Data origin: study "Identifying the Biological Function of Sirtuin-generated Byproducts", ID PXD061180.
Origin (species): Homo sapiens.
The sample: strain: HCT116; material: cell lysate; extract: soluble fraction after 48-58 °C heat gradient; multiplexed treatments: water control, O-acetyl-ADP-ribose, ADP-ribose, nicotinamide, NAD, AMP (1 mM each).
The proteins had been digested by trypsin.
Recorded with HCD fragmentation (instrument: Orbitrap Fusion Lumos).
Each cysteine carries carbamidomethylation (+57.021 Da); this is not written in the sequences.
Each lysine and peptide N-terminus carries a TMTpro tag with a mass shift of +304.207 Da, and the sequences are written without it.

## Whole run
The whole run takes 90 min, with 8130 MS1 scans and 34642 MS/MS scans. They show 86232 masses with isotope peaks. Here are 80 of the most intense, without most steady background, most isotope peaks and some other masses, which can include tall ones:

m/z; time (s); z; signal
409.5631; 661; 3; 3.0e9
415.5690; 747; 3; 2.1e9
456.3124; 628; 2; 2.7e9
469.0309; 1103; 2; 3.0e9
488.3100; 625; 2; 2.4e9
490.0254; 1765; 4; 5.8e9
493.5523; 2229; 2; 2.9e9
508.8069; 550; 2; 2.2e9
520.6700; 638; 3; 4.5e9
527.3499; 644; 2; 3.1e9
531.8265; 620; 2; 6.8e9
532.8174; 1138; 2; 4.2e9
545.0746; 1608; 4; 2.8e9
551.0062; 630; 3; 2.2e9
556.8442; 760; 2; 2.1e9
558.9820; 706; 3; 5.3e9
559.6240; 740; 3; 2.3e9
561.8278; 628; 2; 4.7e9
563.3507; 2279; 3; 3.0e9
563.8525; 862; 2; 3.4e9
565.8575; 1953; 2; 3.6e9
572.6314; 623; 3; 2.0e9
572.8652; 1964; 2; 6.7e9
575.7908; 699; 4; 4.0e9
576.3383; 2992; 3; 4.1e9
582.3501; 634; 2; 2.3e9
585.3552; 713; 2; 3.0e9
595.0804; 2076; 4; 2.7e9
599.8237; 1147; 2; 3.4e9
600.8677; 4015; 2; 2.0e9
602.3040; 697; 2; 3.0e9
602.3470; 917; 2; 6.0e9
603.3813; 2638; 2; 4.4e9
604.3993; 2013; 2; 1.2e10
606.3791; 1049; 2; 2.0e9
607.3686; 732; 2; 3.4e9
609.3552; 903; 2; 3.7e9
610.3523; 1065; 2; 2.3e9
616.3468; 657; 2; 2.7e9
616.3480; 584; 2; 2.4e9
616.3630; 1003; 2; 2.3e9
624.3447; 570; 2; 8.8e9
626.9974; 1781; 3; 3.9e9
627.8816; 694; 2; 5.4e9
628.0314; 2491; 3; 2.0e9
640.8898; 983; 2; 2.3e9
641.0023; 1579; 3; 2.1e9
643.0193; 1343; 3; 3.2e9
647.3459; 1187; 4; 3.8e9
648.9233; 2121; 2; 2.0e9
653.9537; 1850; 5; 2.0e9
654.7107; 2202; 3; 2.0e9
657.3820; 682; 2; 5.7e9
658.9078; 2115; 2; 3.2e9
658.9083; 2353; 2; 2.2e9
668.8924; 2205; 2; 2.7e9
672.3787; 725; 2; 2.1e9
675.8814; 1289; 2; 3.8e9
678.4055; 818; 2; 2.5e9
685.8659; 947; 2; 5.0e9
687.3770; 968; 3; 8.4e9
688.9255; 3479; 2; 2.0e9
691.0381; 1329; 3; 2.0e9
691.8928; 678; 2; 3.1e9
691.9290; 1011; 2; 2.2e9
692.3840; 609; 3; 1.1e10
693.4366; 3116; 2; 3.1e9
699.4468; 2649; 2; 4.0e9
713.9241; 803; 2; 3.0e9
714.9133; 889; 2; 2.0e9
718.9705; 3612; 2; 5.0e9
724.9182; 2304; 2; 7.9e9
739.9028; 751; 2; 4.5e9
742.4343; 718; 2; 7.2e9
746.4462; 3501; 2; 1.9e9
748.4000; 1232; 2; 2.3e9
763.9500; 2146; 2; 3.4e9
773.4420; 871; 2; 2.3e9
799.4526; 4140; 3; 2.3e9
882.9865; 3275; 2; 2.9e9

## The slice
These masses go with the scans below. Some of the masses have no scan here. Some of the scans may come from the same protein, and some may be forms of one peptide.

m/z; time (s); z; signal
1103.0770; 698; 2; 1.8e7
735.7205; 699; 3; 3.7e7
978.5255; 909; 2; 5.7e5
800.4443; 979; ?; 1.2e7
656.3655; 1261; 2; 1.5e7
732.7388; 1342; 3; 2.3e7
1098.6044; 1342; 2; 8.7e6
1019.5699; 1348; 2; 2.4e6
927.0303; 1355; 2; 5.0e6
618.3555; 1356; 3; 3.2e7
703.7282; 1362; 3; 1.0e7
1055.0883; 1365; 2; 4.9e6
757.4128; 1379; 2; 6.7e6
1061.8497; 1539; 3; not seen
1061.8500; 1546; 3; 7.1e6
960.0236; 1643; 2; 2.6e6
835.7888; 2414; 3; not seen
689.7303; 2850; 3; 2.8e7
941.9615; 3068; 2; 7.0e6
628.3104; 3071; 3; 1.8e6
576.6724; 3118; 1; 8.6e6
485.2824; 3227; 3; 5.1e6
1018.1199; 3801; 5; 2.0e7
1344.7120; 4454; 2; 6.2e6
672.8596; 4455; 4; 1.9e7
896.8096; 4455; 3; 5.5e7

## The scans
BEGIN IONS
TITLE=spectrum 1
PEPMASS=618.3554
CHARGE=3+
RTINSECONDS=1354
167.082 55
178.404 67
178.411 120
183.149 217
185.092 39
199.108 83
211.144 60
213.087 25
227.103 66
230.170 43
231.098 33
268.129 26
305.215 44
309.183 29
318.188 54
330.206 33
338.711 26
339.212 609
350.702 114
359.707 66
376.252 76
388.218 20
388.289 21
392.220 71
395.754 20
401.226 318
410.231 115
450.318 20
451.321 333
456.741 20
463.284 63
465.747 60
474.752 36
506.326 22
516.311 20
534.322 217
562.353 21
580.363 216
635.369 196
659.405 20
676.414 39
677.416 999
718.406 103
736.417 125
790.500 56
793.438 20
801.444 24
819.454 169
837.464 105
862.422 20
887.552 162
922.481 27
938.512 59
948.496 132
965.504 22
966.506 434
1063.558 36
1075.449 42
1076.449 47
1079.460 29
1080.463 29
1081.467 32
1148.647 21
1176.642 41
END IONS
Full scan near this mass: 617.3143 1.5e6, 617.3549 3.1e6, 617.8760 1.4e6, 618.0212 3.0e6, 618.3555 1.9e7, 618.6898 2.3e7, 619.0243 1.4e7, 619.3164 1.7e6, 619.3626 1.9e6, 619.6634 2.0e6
Putative peptide: ASATTTEPLPEK (99%)
Protein: Tumor protein D52 (TPD52, P55327)
Peak identities: y3 677.42, y3 2+ 339.21, b7 966.51, y1 451.32, b3 534.32, int PL-CO 183.15, y2 580.36, b4 635.37, b6-H2O 819.45, y5 887.55, b7-H2O 948.50, b5 736.42, b6 837.46, b5-H2O 718.41, int EP-CO 199.11, b1 376.25, int EP 227.10, b2 463.28, int PL 211.14, a7 938.51, y4 790.50, cleaved tag 305.22, b9 1176.64, b8 1063.56, int TE 231.10, y3-H2O 2+ 330.21, int TE-H2O 213.09, a3 506.33, y2-H2O 562.35, a9 1148.65, b3-H2O 516.31, y4 2+ 395.75, y3-H2O 659.41

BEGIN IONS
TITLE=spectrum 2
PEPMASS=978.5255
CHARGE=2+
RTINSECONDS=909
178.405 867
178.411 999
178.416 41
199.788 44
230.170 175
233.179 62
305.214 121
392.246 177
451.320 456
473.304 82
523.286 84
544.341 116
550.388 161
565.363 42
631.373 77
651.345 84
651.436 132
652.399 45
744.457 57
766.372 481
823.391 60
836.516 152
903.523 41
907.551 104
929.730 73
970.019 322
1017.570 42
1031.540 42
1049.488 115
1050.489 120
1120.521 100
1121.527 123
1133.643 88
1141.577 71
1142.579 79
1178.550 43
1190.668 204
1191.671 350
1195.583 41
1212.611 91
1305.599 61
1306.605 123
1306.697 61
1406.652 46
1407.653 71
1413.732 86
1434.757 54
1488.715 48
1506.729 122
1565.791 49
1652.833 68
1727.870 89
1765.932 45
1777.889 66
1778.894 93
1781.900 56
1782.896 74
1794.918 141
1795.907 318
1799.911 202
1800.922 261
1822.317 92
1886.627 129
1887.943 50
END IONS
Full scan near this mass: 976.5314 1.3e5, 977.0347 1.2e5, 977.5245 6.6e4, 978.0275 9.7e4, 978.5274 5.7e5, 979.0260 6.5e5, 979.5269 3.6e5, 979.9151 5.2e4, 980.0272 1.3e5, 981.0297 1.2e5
Putative peptide: SMQDGPEAGQTVK (99%)
Protein: Bis(5'-adenosyl)-triphosphatase (FHIT, P49789)
Peak identities: b4 766.37, y1 451.32, y9 1190.67, b1 392.25, y2 550.39, y5 836.52, y3 651.44, b8 isotope 1121.53, cleaved tag 305.21, b7 isotope 1050.49, b7 1049.49, y6 907.55, b8 1120.52, y8 1133.64, b2 523.29, b3 651.35, b11 isotope 1407.65, b10 1305.60, b5 823.39, b11 1406.65

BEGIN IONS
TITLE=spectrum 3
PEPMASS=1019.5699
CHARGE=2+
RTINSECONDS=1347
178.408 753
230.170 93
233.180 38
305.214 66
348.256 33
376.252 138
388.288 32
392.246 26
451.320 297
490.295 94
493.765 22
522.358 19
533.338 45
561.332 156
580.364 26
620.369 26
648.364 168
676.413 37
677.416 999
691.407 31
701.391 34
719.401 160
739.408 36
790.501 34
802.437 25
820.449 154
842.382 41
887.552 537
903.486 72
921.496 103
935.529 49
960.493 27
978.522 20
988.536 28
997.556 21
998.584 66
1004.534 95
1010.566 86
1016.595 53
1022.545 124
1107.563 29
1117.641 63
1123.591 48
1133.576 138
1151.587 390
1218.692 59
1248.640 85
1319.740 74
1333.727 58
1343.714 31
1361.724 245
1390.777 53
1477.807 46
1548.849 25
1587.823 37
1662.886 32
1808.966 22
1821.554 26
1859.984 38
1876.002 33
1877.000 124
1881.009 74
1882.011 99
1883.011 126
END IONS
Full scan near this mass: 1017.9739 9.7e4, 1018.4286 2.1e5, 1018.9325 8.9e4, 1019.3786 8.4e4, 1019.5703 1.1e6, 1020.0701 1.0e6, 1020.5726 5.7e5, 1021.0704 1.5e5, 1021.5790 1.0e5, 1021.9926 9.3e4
Against scan 1, this peptide measures about 185.08 Da heavier. Recurring here: scan 1's b1, y1, y2, y3, y4 and y5. Shifted by that mass: scan 1's b2 to 648.36 (b4 here), b3 to 719.40 (b5 here), b4 to 820.45 (b6 here), b5 to 921.50 (b7 here), b6 to 1022.55 (b8 here).
Putative peptide: ANASATTTEPLPEK (99%)
Protein: Tumor protein D52 (TPD52, P55327)
Peak identities: y3 677.42, y5 887.55, b9 1151.59, y1 451.32, b11 1361.72, b4 648.36, b5 719.40, b3 561.33, b6 820.45, b1 376.25, b9-H2O 1133.58, b8 1022.55, b7 921.50, b8-H2O 1004.53, b2 490.30, parent-H2O 2+ 1010.57, b10 1248.64, y9 1319.74, b7-H2O 903.49, y6-H2O 998.58, cleaved tag 305.21, y7 1117.64, y8 1218.69, a11 1333.73, y6 1016.60, y10 1390.78, a9 1123.59, y11 1477.81, a3 533.34, b13 1587.82, y11 2+ 739.41, b5-H2O 701.39, y4 790.50, a1 348.26, y13 1662.89, a5 691.41, b11-H2O 1343.71, y2 580.36, a4 620.37, y12 1548.85, b6-H2O 802.44

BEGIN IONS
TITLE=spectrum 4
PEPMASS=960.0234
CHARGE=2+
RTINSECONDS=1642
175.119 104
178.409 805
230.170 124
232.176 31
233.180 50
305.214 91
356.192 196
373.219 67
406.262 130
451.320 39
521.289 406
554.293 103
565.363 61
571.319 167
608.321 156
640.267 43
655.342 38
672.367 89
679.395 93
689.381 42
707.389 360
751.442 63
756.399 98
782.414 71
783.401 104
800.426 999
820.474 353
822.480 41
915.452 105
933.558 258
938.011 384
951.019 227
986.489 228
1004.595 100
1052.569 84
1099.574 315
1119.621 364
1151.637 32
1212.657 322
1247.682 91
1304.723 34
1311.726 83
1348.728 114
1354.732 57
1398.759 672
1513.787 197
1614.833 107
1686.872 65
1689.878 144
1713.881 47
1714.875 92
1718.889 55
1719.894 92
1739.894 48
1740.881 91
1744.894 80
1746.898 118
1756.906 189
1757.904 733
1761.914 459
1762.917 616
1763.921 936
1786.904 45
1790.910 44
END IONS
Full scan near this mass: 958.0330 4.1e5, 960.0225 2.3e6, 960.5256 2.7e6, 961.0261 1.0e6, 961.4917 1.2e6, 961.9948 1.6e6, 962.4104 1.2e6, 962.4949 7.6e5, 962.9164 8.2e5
Putative peptide: TDSVIIADQTPTPTR (99%)
Protein: Cyclic AMP-dependent transcription factor ATF-7 (ATF7, P17544)
Peak identities: y7 800.43, y13 1398.76, b2 521.29, b8 1119.62, b4 707.39, b5 820.47, y11 1212.66, y10 1099.57, b6 933.56, y9 986.49, parent-H2O 2+ 951.02, y14 1513.79, y3-NH3 356.19, y5 571.32, b3 608.32, b1 406.26, b10 1348.73, y8 915.45, y1 175.12, y7-NH3 783.40, y5-NH3 554.29, b7 1004.60, a4 679.40, b9 1247.68, cleaved tag 305.21, y6 672.37, y12 1311.73, y7-H2O 782.41, y3 373.22, b4-H2O 689.38, y6-NH3 655.34

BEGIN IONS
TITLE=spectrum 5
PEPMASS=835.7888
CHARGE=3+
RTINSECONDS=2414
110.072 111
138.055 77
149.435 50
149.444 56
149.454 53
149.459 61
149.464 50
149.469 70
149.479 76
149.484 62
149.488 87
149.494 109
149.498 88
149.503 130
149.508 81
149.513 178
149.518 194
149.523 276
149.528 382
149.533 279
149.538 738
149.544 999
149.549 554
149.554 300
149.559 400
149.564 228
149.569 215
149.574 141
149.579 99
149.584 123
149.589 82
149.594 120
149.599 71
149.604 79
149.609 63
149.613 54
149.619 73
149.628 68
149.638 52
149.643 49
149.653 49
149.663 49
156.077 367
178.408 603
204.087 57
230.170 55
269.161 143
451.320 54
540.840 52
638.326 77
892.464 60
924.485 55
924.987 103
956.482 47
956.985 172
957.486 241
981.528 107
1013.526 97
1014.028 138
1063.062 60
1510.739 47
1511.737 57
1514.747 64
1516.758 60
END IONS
Putative peptide: no peptide assigned

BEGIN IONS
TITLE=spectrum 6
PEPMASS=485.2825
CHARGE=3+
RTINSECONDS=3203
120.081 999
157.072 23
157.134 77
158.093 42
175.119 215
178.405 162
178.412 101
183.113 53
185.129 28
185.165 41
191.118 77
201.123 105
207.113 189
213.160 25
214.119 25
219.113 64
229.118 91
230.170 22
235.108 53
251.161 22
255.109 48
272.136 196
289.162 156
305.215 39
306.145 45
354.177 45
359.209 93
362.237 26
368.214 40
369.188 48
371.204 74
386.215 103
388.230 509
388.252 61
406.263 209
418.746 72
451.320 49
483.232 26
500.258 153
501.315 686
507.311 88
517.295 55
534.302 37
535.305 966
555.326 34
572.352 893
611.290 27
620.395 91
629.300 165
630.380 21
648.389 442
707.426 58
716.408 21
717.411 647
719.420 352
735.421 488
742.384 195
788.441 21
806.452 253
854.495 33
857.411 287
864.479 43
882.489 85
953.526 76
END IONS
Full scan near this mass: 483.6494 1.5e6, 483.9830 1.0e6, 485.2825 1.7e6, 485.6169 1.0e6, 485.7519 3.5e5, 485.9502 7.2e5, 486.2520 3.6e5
Putative peptide: TELSFALVNR (99%)
Protein: Bis(5'-adenosyl)-triphosphatase (FHIT, P49789)
Peak identities: imm(F) 120.08, b2 535.31, y5 572.35, y4 501.32, b4-H2O 717.41, y3 388.23, b4 735.42, b3 648.39, y6 719.42, y7 806.45, y1 175.12, b1 406.26, y2-NH3 272.14, int SF-CO 207.11, y2 289.16, int LS 201.12, a3 620.40, a2 507.31, b5 882.49, int FA-CO 191.12, int AL-CO 157.13, b6 953.53, y3-NH3 371.20, int FA 219.11, a4 707.43, b2-H2O 517.30, int LS-H2O 183.11, int SF 235.11, int SFA 306.15, b5-H2O 864.48, y1-NH3 158.09, int LV-CO 185.17, cleaved tag 305.22, y5-NH3 555.33, a5 854.50, int AL 185.13, int VN 214.12, int LV 213.16, y4 2+ 251.16, b3-H2O 630.38, y7-H2O 788.44

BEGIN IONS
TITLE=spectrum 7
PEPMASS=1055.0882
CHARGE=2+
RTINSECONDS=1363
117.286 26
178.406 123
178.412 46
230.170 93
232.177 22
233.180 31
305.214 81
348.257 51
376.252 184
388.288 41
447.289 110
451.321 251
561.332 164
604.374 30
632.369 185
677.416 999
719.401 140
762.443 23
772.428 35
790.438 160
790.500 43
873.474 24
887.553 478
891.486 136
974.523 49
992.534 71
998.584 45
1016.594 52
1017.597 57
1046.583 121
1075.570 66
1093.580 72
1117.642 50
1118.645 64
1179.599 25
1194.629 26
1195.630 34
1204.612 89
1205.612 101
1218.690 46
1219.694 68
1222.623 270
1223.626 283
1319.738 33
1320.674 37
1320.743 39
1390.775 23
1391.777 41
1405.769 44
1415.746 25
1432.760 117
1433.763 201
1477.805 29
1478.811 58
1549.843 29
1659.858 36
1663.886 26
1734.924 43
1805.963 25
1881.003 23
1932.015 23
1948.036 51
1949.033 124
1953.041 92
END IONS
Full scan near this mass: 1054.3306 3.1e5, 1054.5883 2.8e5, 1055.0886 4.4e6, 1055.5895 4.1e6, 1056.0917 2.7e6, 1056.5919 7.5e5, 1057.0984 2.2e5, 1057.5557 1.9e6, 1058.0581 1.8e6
Relative to scan 3, the neutral mass is about 71.04 Da heavier. The peaks in common include scan 3's y4, y5, y6, y7, y8, y9, y10 and y11. Moved by the same mass: that scan's b2 to 561.33 (b3 here), b3 to 632.37 (b4 here), b4 to 719.40 (b5 here), b5 to 790.44 (b6 here), b6 to 891.49 (b7 here).
Putative peptide: AANASATTTEPLPEK (99%)
Protein: Tumor protein D52 (TPD52, P55327)
Peak identities: y3 677.42, y5 887.55, b10 isotope 1223.63, b10 1222.62, y1 451.32, b12 isotope 1433.76, b4 632.37, b1 376.25, b3 561.33, b6 790.44, b5 719.40, b7 891.49, parent-NH3 2+ 1046.58, b12 1432.76, b2 447.29, b10-H2O isotope 1205.61, b10-H2O 1204.61, cleaved tag 305.21, b9 1093.58, b8 992.53, y8 isotope 1219.69, b9-H2O 1075.57, y7 isotope 1118.65, y6 isotope 1017.60, y6 1016.59, a1 348.26, y7 1117.64, b8-H2O 974.52, y8 1218.69, y6-H2O 998.58, y4 790.50, y9 isotope 1320.74, b6-H2O 772.43, a10 isotope 1195.63, y9 1319.74, a4 604.37, y11 1477.81, a10 1194.63, b12-NH3 1415.75, b7-H2O 873.47, y10 1390.78, a6 762.44

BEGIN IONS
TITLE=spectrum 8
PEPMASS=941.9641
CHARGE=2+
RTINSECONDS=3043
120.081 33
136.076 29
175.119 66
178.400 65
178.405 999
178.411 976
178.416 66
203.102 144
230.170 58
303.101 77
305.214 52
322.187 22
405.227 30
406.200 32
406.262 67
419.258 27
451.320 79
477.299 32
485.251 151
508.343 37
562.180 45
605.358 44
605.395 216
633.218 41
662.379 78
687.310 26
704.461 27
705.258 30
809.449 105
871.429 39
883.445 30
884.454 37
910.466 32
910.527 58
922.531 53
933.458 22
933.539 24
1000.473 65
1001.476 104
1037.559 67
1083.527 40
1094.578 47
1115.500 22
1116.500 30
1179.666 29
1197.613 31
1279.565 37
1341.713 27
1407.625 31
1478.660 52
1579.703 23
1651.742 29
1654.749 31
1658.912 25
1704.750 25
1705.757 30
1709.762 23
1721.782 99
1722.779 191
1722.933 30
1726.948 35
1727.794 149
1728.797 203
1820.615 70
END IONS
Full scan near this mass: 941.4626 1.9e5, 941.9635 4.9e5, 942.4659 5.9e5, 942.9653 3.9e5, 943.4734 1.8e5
Putative peptide: TAQYDEAISDYFR (90%)
Protein: Bifunctional purine biosynthesis protein ATIC (ATIC, P31939)
Peak identities: y3 485.25, b1 406.26, y1 175.12, y8 1000.47, cleaved tag 305.21, b3 605.36, b7 1083.53, y7 871.43, imm(F) 120.08, b2 477.30, y9 isotope 1116.50, b5 883.45, imm(Y) 136.08, y5 687.31, y9 1115.50, y2 322.19

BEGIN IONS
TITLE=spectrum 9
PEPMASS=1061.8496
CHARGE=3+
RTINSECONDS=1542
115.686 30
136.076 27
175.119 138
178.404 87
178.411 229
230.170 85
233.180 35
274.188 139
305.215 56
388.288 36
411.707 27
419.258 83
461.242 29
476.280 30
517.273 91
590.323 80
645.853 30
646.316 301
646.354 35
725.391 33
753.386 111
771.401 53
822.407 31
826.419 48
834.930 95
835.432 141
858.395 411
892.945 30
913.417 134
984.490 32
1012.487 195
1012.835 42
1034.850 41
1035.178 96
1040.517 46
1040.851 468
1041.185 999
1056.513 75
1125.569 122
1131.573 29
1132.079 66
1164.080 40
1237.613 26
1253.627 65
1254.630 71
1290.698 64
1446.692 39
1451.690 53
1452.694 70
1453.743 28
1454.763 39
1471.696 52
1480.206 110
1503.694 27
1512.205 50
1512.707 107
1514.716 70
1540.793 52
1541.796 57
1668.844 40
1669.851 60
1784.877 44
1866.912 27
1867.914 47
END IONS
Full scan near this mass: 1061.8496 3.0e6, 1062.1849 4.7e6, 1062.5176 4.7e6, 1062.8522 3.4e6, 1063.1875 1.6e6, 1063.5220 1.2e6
Putative peptide: NGNYCVLQM(ox)DQSYKPDENEVR (99%)
Protein: Bifunctional purine biosynthesis protein ATIC (ATIC, P31939)
Peak identities: y7 858.40, y5 646.32, b6 1012.49, y11 2+ isotope 835.43, y2 274.19, y1 175.12, b5 913.42, b7 1125.57, b4 753.39, y11 2+ 834.93, y4 517.27, b1 419.26, b3 590.32, b8 isotope 1254.63, b10-CH4SO isotope 1452.69, b8 1253.63, y8 1290.70, y11 isotope 1669.85, y10 isotope 1541.80, cleaved tag 305.22, b10-CH4SO 1451.69, y10 1540.79, y11-NH3 2+ 826.42, y13-CH4SO isotope 1867.91, parent-CH4SO 3+ 1040.52, y11 1668.84, y8 2+ isotope 646.35, a4 725.39, a6 984.49, b2 476.28, y8 2+ 645.85, imm(Y) 136.08, y13-CH4SO 1866.91

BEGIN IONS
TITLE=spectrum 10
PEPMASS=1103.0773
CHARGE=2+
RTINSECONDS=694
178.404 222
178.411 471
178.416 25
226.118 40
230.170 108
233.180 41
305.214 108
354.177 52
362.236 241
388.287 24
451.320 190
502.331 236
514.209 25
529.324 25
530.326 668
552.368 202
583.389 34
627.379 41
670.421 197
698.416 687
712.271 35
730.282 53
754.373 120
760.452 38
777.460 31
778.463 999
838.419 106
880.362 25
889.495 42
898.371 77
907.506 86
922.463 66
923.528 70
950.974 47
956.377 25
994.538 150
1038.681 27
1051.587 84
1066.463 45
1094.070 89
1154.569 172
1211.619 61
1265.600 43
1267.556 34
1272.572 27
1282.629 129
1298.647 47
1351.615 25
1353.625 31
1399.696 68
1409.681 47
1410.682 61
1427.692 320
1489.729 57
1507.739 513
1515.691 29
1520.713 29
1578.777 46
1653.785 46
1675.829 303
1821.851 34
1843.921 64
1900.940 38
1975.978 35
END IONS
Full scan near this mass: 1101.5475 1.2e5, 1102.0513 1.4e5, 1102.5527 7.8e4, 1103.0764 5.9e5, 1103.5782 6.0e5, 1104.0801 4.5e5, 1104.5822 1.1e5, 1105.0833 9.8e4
Putative peptide: GPAPAPQQCSEPETK (99%)
Protein: Rab-like protein 6 (RABL6, Q3YEC7)
Peak identities: y4 778.46, b5 698.42, b3 530.33, y10 1507.74, b11 1427.69, y12 1675.83, b1 362.24, a3 502.33, y2 552.37, a5 670.42, y1 451.32, y7 1154.57, y6 994.54, y8 1282.63, y10 2+ 754.37, cleaved tag 305.21, y12 2+ 838.42, parent-H2O 2+ 1094.07, y5 907.51, b8 1051.59, b7 923.53, a11 1399.70, y14 2+ 922.46, y14 1843.92, b9 1211.62, y9 1410.68, y10-H2O 1489.73, int PQQCSE 730.28, int PQQ 354.18, b11-H2O 1409.68, b10 1298.65, y11 1578.78, b13 1653.79, y8-NH3 1265.60, y5-H2O 889.50, b4 627.38, int PQ 226.12, y4-H2O 760.45, b6-H2O 777.46, int PQQC 514.21

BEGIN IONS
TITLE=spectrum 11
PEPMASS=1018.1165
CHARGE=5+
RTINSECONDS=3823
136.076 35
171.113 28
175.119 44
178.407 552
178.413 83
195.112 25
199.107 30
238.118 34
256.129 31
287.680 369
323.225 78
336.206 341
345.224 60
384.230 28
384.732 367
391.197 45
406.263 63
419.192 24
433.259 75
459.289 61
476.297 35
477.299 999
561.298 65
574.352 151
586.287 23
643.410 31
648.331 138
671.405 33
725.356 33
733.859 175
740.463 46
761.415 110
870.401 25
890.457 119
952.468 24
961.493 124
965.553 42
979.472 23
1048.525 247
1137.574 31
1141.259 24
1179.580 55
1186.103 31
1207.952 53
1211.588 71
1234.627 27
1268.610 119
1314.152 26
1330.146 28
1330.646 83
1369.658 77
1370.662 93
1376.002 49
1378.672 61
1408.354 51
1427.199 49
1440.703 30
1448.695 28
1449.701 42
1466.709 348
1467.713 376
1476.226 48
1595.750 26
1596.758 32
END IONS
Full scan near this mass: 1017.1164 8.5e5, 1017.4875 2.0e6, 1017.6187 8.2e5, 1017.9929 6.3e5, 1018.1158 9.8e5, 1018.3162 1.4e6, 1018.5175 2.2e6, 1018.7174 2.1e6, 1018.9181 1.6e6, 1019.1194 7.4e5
Putative peptide: unidentified

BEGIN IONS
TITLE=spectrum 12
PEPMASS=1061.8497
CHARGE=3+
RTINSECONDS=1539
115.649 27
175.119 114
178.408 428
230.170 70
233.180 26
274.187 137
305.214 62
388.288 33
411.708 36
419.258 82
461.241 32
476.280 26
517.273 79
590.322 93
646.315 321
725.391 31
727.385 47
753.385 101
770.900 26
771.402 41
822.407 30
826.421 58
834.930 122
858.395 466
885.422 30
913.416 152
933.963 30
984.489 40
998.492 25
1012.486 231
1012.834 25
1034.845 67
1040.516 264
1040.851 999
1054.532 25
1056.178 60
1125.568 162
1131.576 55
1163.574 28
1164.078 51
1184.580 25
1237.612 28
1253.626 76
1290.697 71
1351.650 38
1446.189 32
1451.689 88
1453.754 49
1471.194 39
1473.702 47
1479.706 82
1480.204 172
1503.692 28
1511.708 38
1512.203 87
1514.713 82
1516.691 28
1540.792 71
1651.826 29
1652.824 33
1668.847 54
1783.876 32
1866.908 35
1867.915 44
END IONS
Same precursor as scan 9 and at about the same time. The peaks in common include that scan's y2, y4, y5, y7, y8, y10, y11 and y11 2+.
Putative peptide: NGNYCVLQM(ox)DQSYKPDENEVR (99%)
Protein: Bifunctional purine biosynthesis protein ATIC (ATIC, P31939)
Peak identities: y7 858.40, y5 646.32, parent-CH4SO 3+ 1040.52, b6 1012.49, b7 1125.57, b5 913.42, y2 274.19, y11 2+ 834.93, y1 175.12, b4 753.39, b3 590.32, b10-CH4SO 1451.69, b1 419.26, y4 517.27, b8 1253.63, y8 1290.70, y10 1540.79, cleaved tag 305.21, parent-NH3 3+ 1056.18, y11-NH3 2+ 826.42, y11 1668.85, b14 2+ isotope 1164.08, y9 1453.75, y9 2+ 727.39, y13-CH4SO isotope 1867.92, y10 2+ isotope 771.40, a6 984.49, y13-CH4SO 1866.91, y11-NH3 isotope 1652.82, y12 1783.88, a4 725.39, a5 885.42, y11-NH3 1651.83, b14 2+ 1163.57, b2 476.28, y10 2+ 770.90

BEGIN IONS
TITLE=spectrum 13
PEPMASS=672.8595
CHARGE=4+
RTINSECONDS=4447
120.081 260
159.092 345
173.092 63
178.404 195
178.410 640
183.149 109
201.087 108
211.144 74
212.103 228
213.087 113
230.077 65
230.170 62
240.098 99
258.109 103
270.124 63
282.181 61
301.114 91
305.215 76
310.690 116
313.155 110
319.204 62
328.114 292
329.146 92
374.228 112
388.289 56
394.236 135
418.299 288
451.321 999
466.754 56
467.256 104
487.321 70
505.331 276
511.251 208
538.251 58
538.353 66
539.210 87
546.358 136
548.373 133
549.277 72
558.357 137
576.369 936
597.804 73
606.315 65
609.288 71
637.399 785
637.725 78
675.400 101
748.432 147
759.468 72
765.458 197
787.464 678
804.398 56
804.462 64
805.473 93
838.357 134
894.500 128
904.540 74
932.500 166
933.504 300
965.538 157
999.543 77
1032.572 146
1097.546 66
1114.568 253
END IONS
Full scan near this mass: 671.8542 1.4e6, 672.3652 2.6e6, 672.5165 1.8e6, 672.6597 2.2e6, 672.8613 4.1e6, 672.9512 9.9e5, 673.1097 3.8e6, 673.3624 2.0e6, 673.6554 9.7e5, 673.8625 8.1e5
Putative peptide: LSAPNPDDPLANDVAEQWK (99%)
Protein: Ubiquitin-conjugating enzyme E2 N (UBE2N, P61088)
Peak identities: y1 451.32, b3 576.37, y2 637.40, b5 787.46, imm(W) 159.09, int PDD 328.11, b1 418.30, b2 505.33, b8 1114.57, int PN 212.10, int PLAND 511.25, y3 765.46, y5 965.54, y3-NH3 748.43, b3-H2O 558.36, a3 548.37, y4 894.50, y2-NH3 2+ 310.69, int PD 213.09, int PL-CO 183.15, int AE 201.09, int EQ 258.11, int EQ-H2O 240.10, int NDV 329.15, int AND 301.11, int PNPDD 539.21, b7 999.54, cleaved tag 305.22, int PL 211.14, a5 759.47, int PDDPLA 609.29, b2-H2O 487.32, b8-NH3 1097.55, int ND 230.08, int AE-CO 173.09, y2 2+ 319.20, int PLA 282.18, int PDDPL 538.25

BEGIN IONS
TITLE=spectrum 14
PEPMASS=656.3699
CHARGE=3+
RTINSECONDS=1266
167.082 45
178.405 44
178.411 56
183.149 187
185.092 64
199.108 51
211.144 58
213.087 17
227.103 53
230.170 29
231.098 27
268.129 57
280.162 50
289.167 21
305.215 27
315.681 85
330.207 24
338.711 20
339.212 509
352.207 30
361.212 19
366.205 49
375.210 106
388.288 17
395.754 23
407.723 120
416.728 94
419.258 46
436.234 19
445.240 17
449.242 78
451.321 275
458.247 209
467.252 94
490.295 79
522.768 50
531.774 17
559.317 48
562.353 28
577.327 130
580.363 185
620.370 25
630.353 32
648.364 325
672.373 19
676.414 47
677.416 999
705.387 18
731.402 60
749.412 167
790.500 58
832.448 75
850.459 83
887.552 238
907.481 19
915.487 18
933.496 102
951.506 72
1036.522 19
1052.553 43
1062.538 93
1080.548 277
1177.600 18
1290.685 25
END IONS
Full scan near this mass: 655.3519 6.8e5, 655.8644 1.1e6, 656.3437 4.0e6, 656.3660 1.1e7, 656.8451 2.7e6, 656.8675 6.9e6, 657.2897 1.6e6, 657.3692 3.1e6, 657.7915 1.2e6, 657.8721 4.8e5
Against scan 3, the neutral mass is about 71.04 Da lighter. The peaks in common include that scan's y1, y2, y3, y4 and y5. Moved by the same mass: that scan's b2 to 419.26 (b1 here), b3 to 490.30 (b2 here), b4 to 577.33 (b3 here), b5 to 648.36 (b4 here), b6 to 749.41 (b5 here).
Putative peptide: NASATTTEPLPEK (99%)
Protein: Tumor protein D52 (TPD52, P55327)
Peak identities: y3 677.42, y3 2+ 339.21, b4 648.36, b8 1080.55, y1 451.32, y5 887.55, int PL-CO 183.15, y2 580.36, b5 749.41, b3 577.33, b7-H2O 933.50, b8-H2O 1062.54, b6 850.46, b2 490.30, b6-H2O 832.45, b7 951.51, b5-H2O 731.40, int PL 211.14, y4 790.50, int EP 227.10, int EP-CO 199.11, b1 419.26, a8 1052.55, b4-H2O 630.35, y2-H2O 562.35, int TE 231.10, cleaved tag 305.22, a4 620.37, b10 1290.69, y3-H2O 2+ 330.21, y4 2+ 395.75, b9 1177.60, int TE-H2O 213.09

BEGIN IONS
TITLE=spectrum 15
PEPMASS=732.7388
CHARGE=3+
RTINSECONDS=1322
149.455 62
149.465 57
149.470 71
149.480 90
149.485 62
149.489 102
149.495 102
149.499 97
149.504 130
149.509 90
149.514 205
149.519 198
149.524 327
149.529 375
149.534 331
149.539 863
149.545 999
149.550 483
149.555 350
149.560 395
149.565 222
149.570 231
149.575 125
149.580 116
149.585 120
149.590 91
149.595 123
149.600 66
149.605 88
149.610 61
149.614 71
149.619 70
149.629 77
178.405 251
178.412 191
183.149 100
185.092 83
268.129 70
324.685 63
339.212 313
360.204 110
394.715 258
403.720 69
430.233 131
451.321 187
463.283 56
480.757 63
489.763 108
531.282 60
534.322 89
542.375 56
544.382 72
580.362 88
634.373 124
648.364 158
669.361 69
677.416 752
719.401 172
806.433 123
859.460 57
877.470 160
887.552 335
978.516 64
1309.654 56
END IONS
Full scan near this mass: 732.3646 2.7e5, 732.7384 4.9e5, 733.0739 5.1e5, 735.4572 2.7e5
Against scan 7, the neutral mass is about 87.03 Da heavier. Shared peaks include scan 7's y1, y3 and y5. Shifted by that mass: that scan's b1 to 463.28 (b2 here), b2 to 534.32 (b3 here), b3 to 648.36 (b4 here), b4 to 719.40 (b5 here), b5 to 806.43 (b6 here).
Putative peptide: SAANASATTTEPLPEK (99%)
Protein: Tumor protein D52 (TPD52, P55327)
Peak identities: y3 677.42, y5 887.55, y3 2+ 339.21, y1 451.32, b5 719.40, b7 877.47, b4 648.36, b6 806.43, b3 534.32, y2 580.36, b8 978.52, b7-H2O 859.46, b11 1309.65, b2 463.28

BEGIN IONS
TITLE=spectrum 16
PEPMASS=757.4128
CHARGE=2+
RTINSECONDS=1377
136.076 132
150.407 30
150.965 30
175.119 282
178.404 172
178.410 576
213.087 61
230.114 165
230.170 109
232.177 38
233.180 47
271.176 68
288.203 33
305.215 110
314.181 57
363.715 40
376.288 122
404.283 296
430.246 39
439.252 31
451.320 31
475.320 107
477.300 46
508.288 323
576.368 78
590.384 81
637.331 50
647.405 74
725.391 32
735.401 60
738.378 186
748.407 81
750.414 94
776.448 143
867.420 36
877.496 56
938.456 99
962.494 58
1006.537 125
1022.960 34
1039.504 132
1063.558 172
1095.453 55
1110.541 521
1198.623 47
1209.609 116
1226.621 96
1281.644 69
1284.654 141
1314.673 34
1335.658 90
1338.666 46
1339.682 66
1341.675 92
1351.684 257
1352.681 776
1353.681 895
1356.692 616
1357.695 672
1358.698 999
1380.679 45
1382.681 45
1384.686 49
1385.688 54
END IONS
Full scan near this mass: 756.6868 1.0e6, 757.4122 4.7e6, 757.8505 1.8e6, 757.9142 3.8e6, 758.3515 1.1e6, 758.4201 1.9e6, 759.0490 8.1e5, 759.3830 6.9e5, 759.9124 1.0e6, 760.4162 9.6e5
Putative peptide: VATAETEGYLR (99%)
Protein: Multifunctional procollagen lysine hydroxylase and glycosyltransferase LH3 (PLOD3, O60568)
Peak identities: y10 1110.54, y4 508.29, b1 404.28, y1 175.12, y6 738.38, b8 1063.56, b5 776.45, y9 1039.50, imm(Y) 136.08, b7 1006.54, a1 376.29, cleaved tag 305.22, b2 475.32, y8 938.46, b9 1226.62, parent-H2O 2+ 748.41, b3 576.37, b4 647.41, y2-NH3 271.18, b6 877.50, y5 637.33, a9 1198.62, y7 867.42, y2 288.20

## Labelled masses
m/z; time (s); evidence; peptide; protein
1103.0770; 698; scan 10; GPAPAPQQCSEPETK; RABL6
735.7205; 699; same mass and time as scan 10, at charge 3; GPAPAPQQCSEPETK; RABL6
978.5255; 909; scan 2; SMQDGPEAGQTVK; FHIT
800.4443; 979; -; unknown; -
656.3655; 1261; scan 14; NASATTTEPLPEK; TPD52
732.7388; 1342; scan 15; SAANASATTTEPLPEK; TPD52
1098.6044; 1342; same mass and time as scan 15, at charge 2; SAANASATTTEPLPEK; TPD52
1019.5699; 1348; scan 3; ANASATTTEPLPEK; TPD52
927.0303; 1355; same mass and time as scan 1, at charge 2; ASATTTEPLPEK; TPD52
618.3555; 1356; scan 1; ASATTTEPLPEK; TPD52
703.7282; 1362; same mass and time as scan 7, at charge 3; AANASATTTEPLPEK; TPD52
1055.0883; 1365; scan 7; AANASATTTEPLPEK; TPD52
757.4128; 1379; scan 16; VATAETEGYLR; PLOD3
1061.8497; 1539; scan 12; NGNYCVLQM(ox)DQSYKPDENEVR; ATIC
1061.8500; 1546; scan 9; NGNYCVLQM(ox)DQSYKPDENEVR; ATIC
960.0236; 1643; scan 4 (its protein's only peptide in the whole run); TDSVIIADQTPTPTR; ATF7 (rests on one peptide)
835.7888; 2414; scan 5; unknown; -
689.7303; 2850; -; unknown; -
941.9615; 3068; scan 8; TAQYDEAISDYFR; ATIC
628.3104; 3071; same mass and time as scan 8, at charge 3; TAQYDEAISDYFR; ATIC
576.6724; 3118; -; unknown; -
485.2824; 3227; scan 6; TELSFALVNR; FHIT
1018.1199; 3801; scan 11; unknown; -
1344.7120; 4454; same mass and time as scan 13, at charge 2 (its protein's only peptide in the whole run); LSAPNPDDPLANDVAEQWK; UBE2N (rests on one peptide)
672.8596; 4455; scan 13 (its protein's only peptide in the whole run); LSAPNPDDPLANDVAEQWK; UBE2N (rests on one peptide)
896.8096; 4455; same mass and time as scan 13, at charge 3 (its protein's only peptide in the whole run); LSAPNPDDPLANDVAEQWK; UBE2N (rests on one peptide)

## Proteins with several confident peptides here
- Scans 1, 3, 7, 14 and 15: 5 peptides of Tumor protein D52 (TPD52, P55327). These scans cover residues 204-219 of its 224 residues.
- Scans 2 and 6: 2 peptides of Bis(5'-adenosyl)-triphosphatase (FHIT, P49789). These scans cover residues 19-28 and 81-93 of its 147 residues.
- Scans 8, 9 and 12: 2 peptides of Bifunctional purine biosynthesis protein ATIC (ATIC, P31939). These scans cover residues 182-194 and 359-379 of its 592 residues.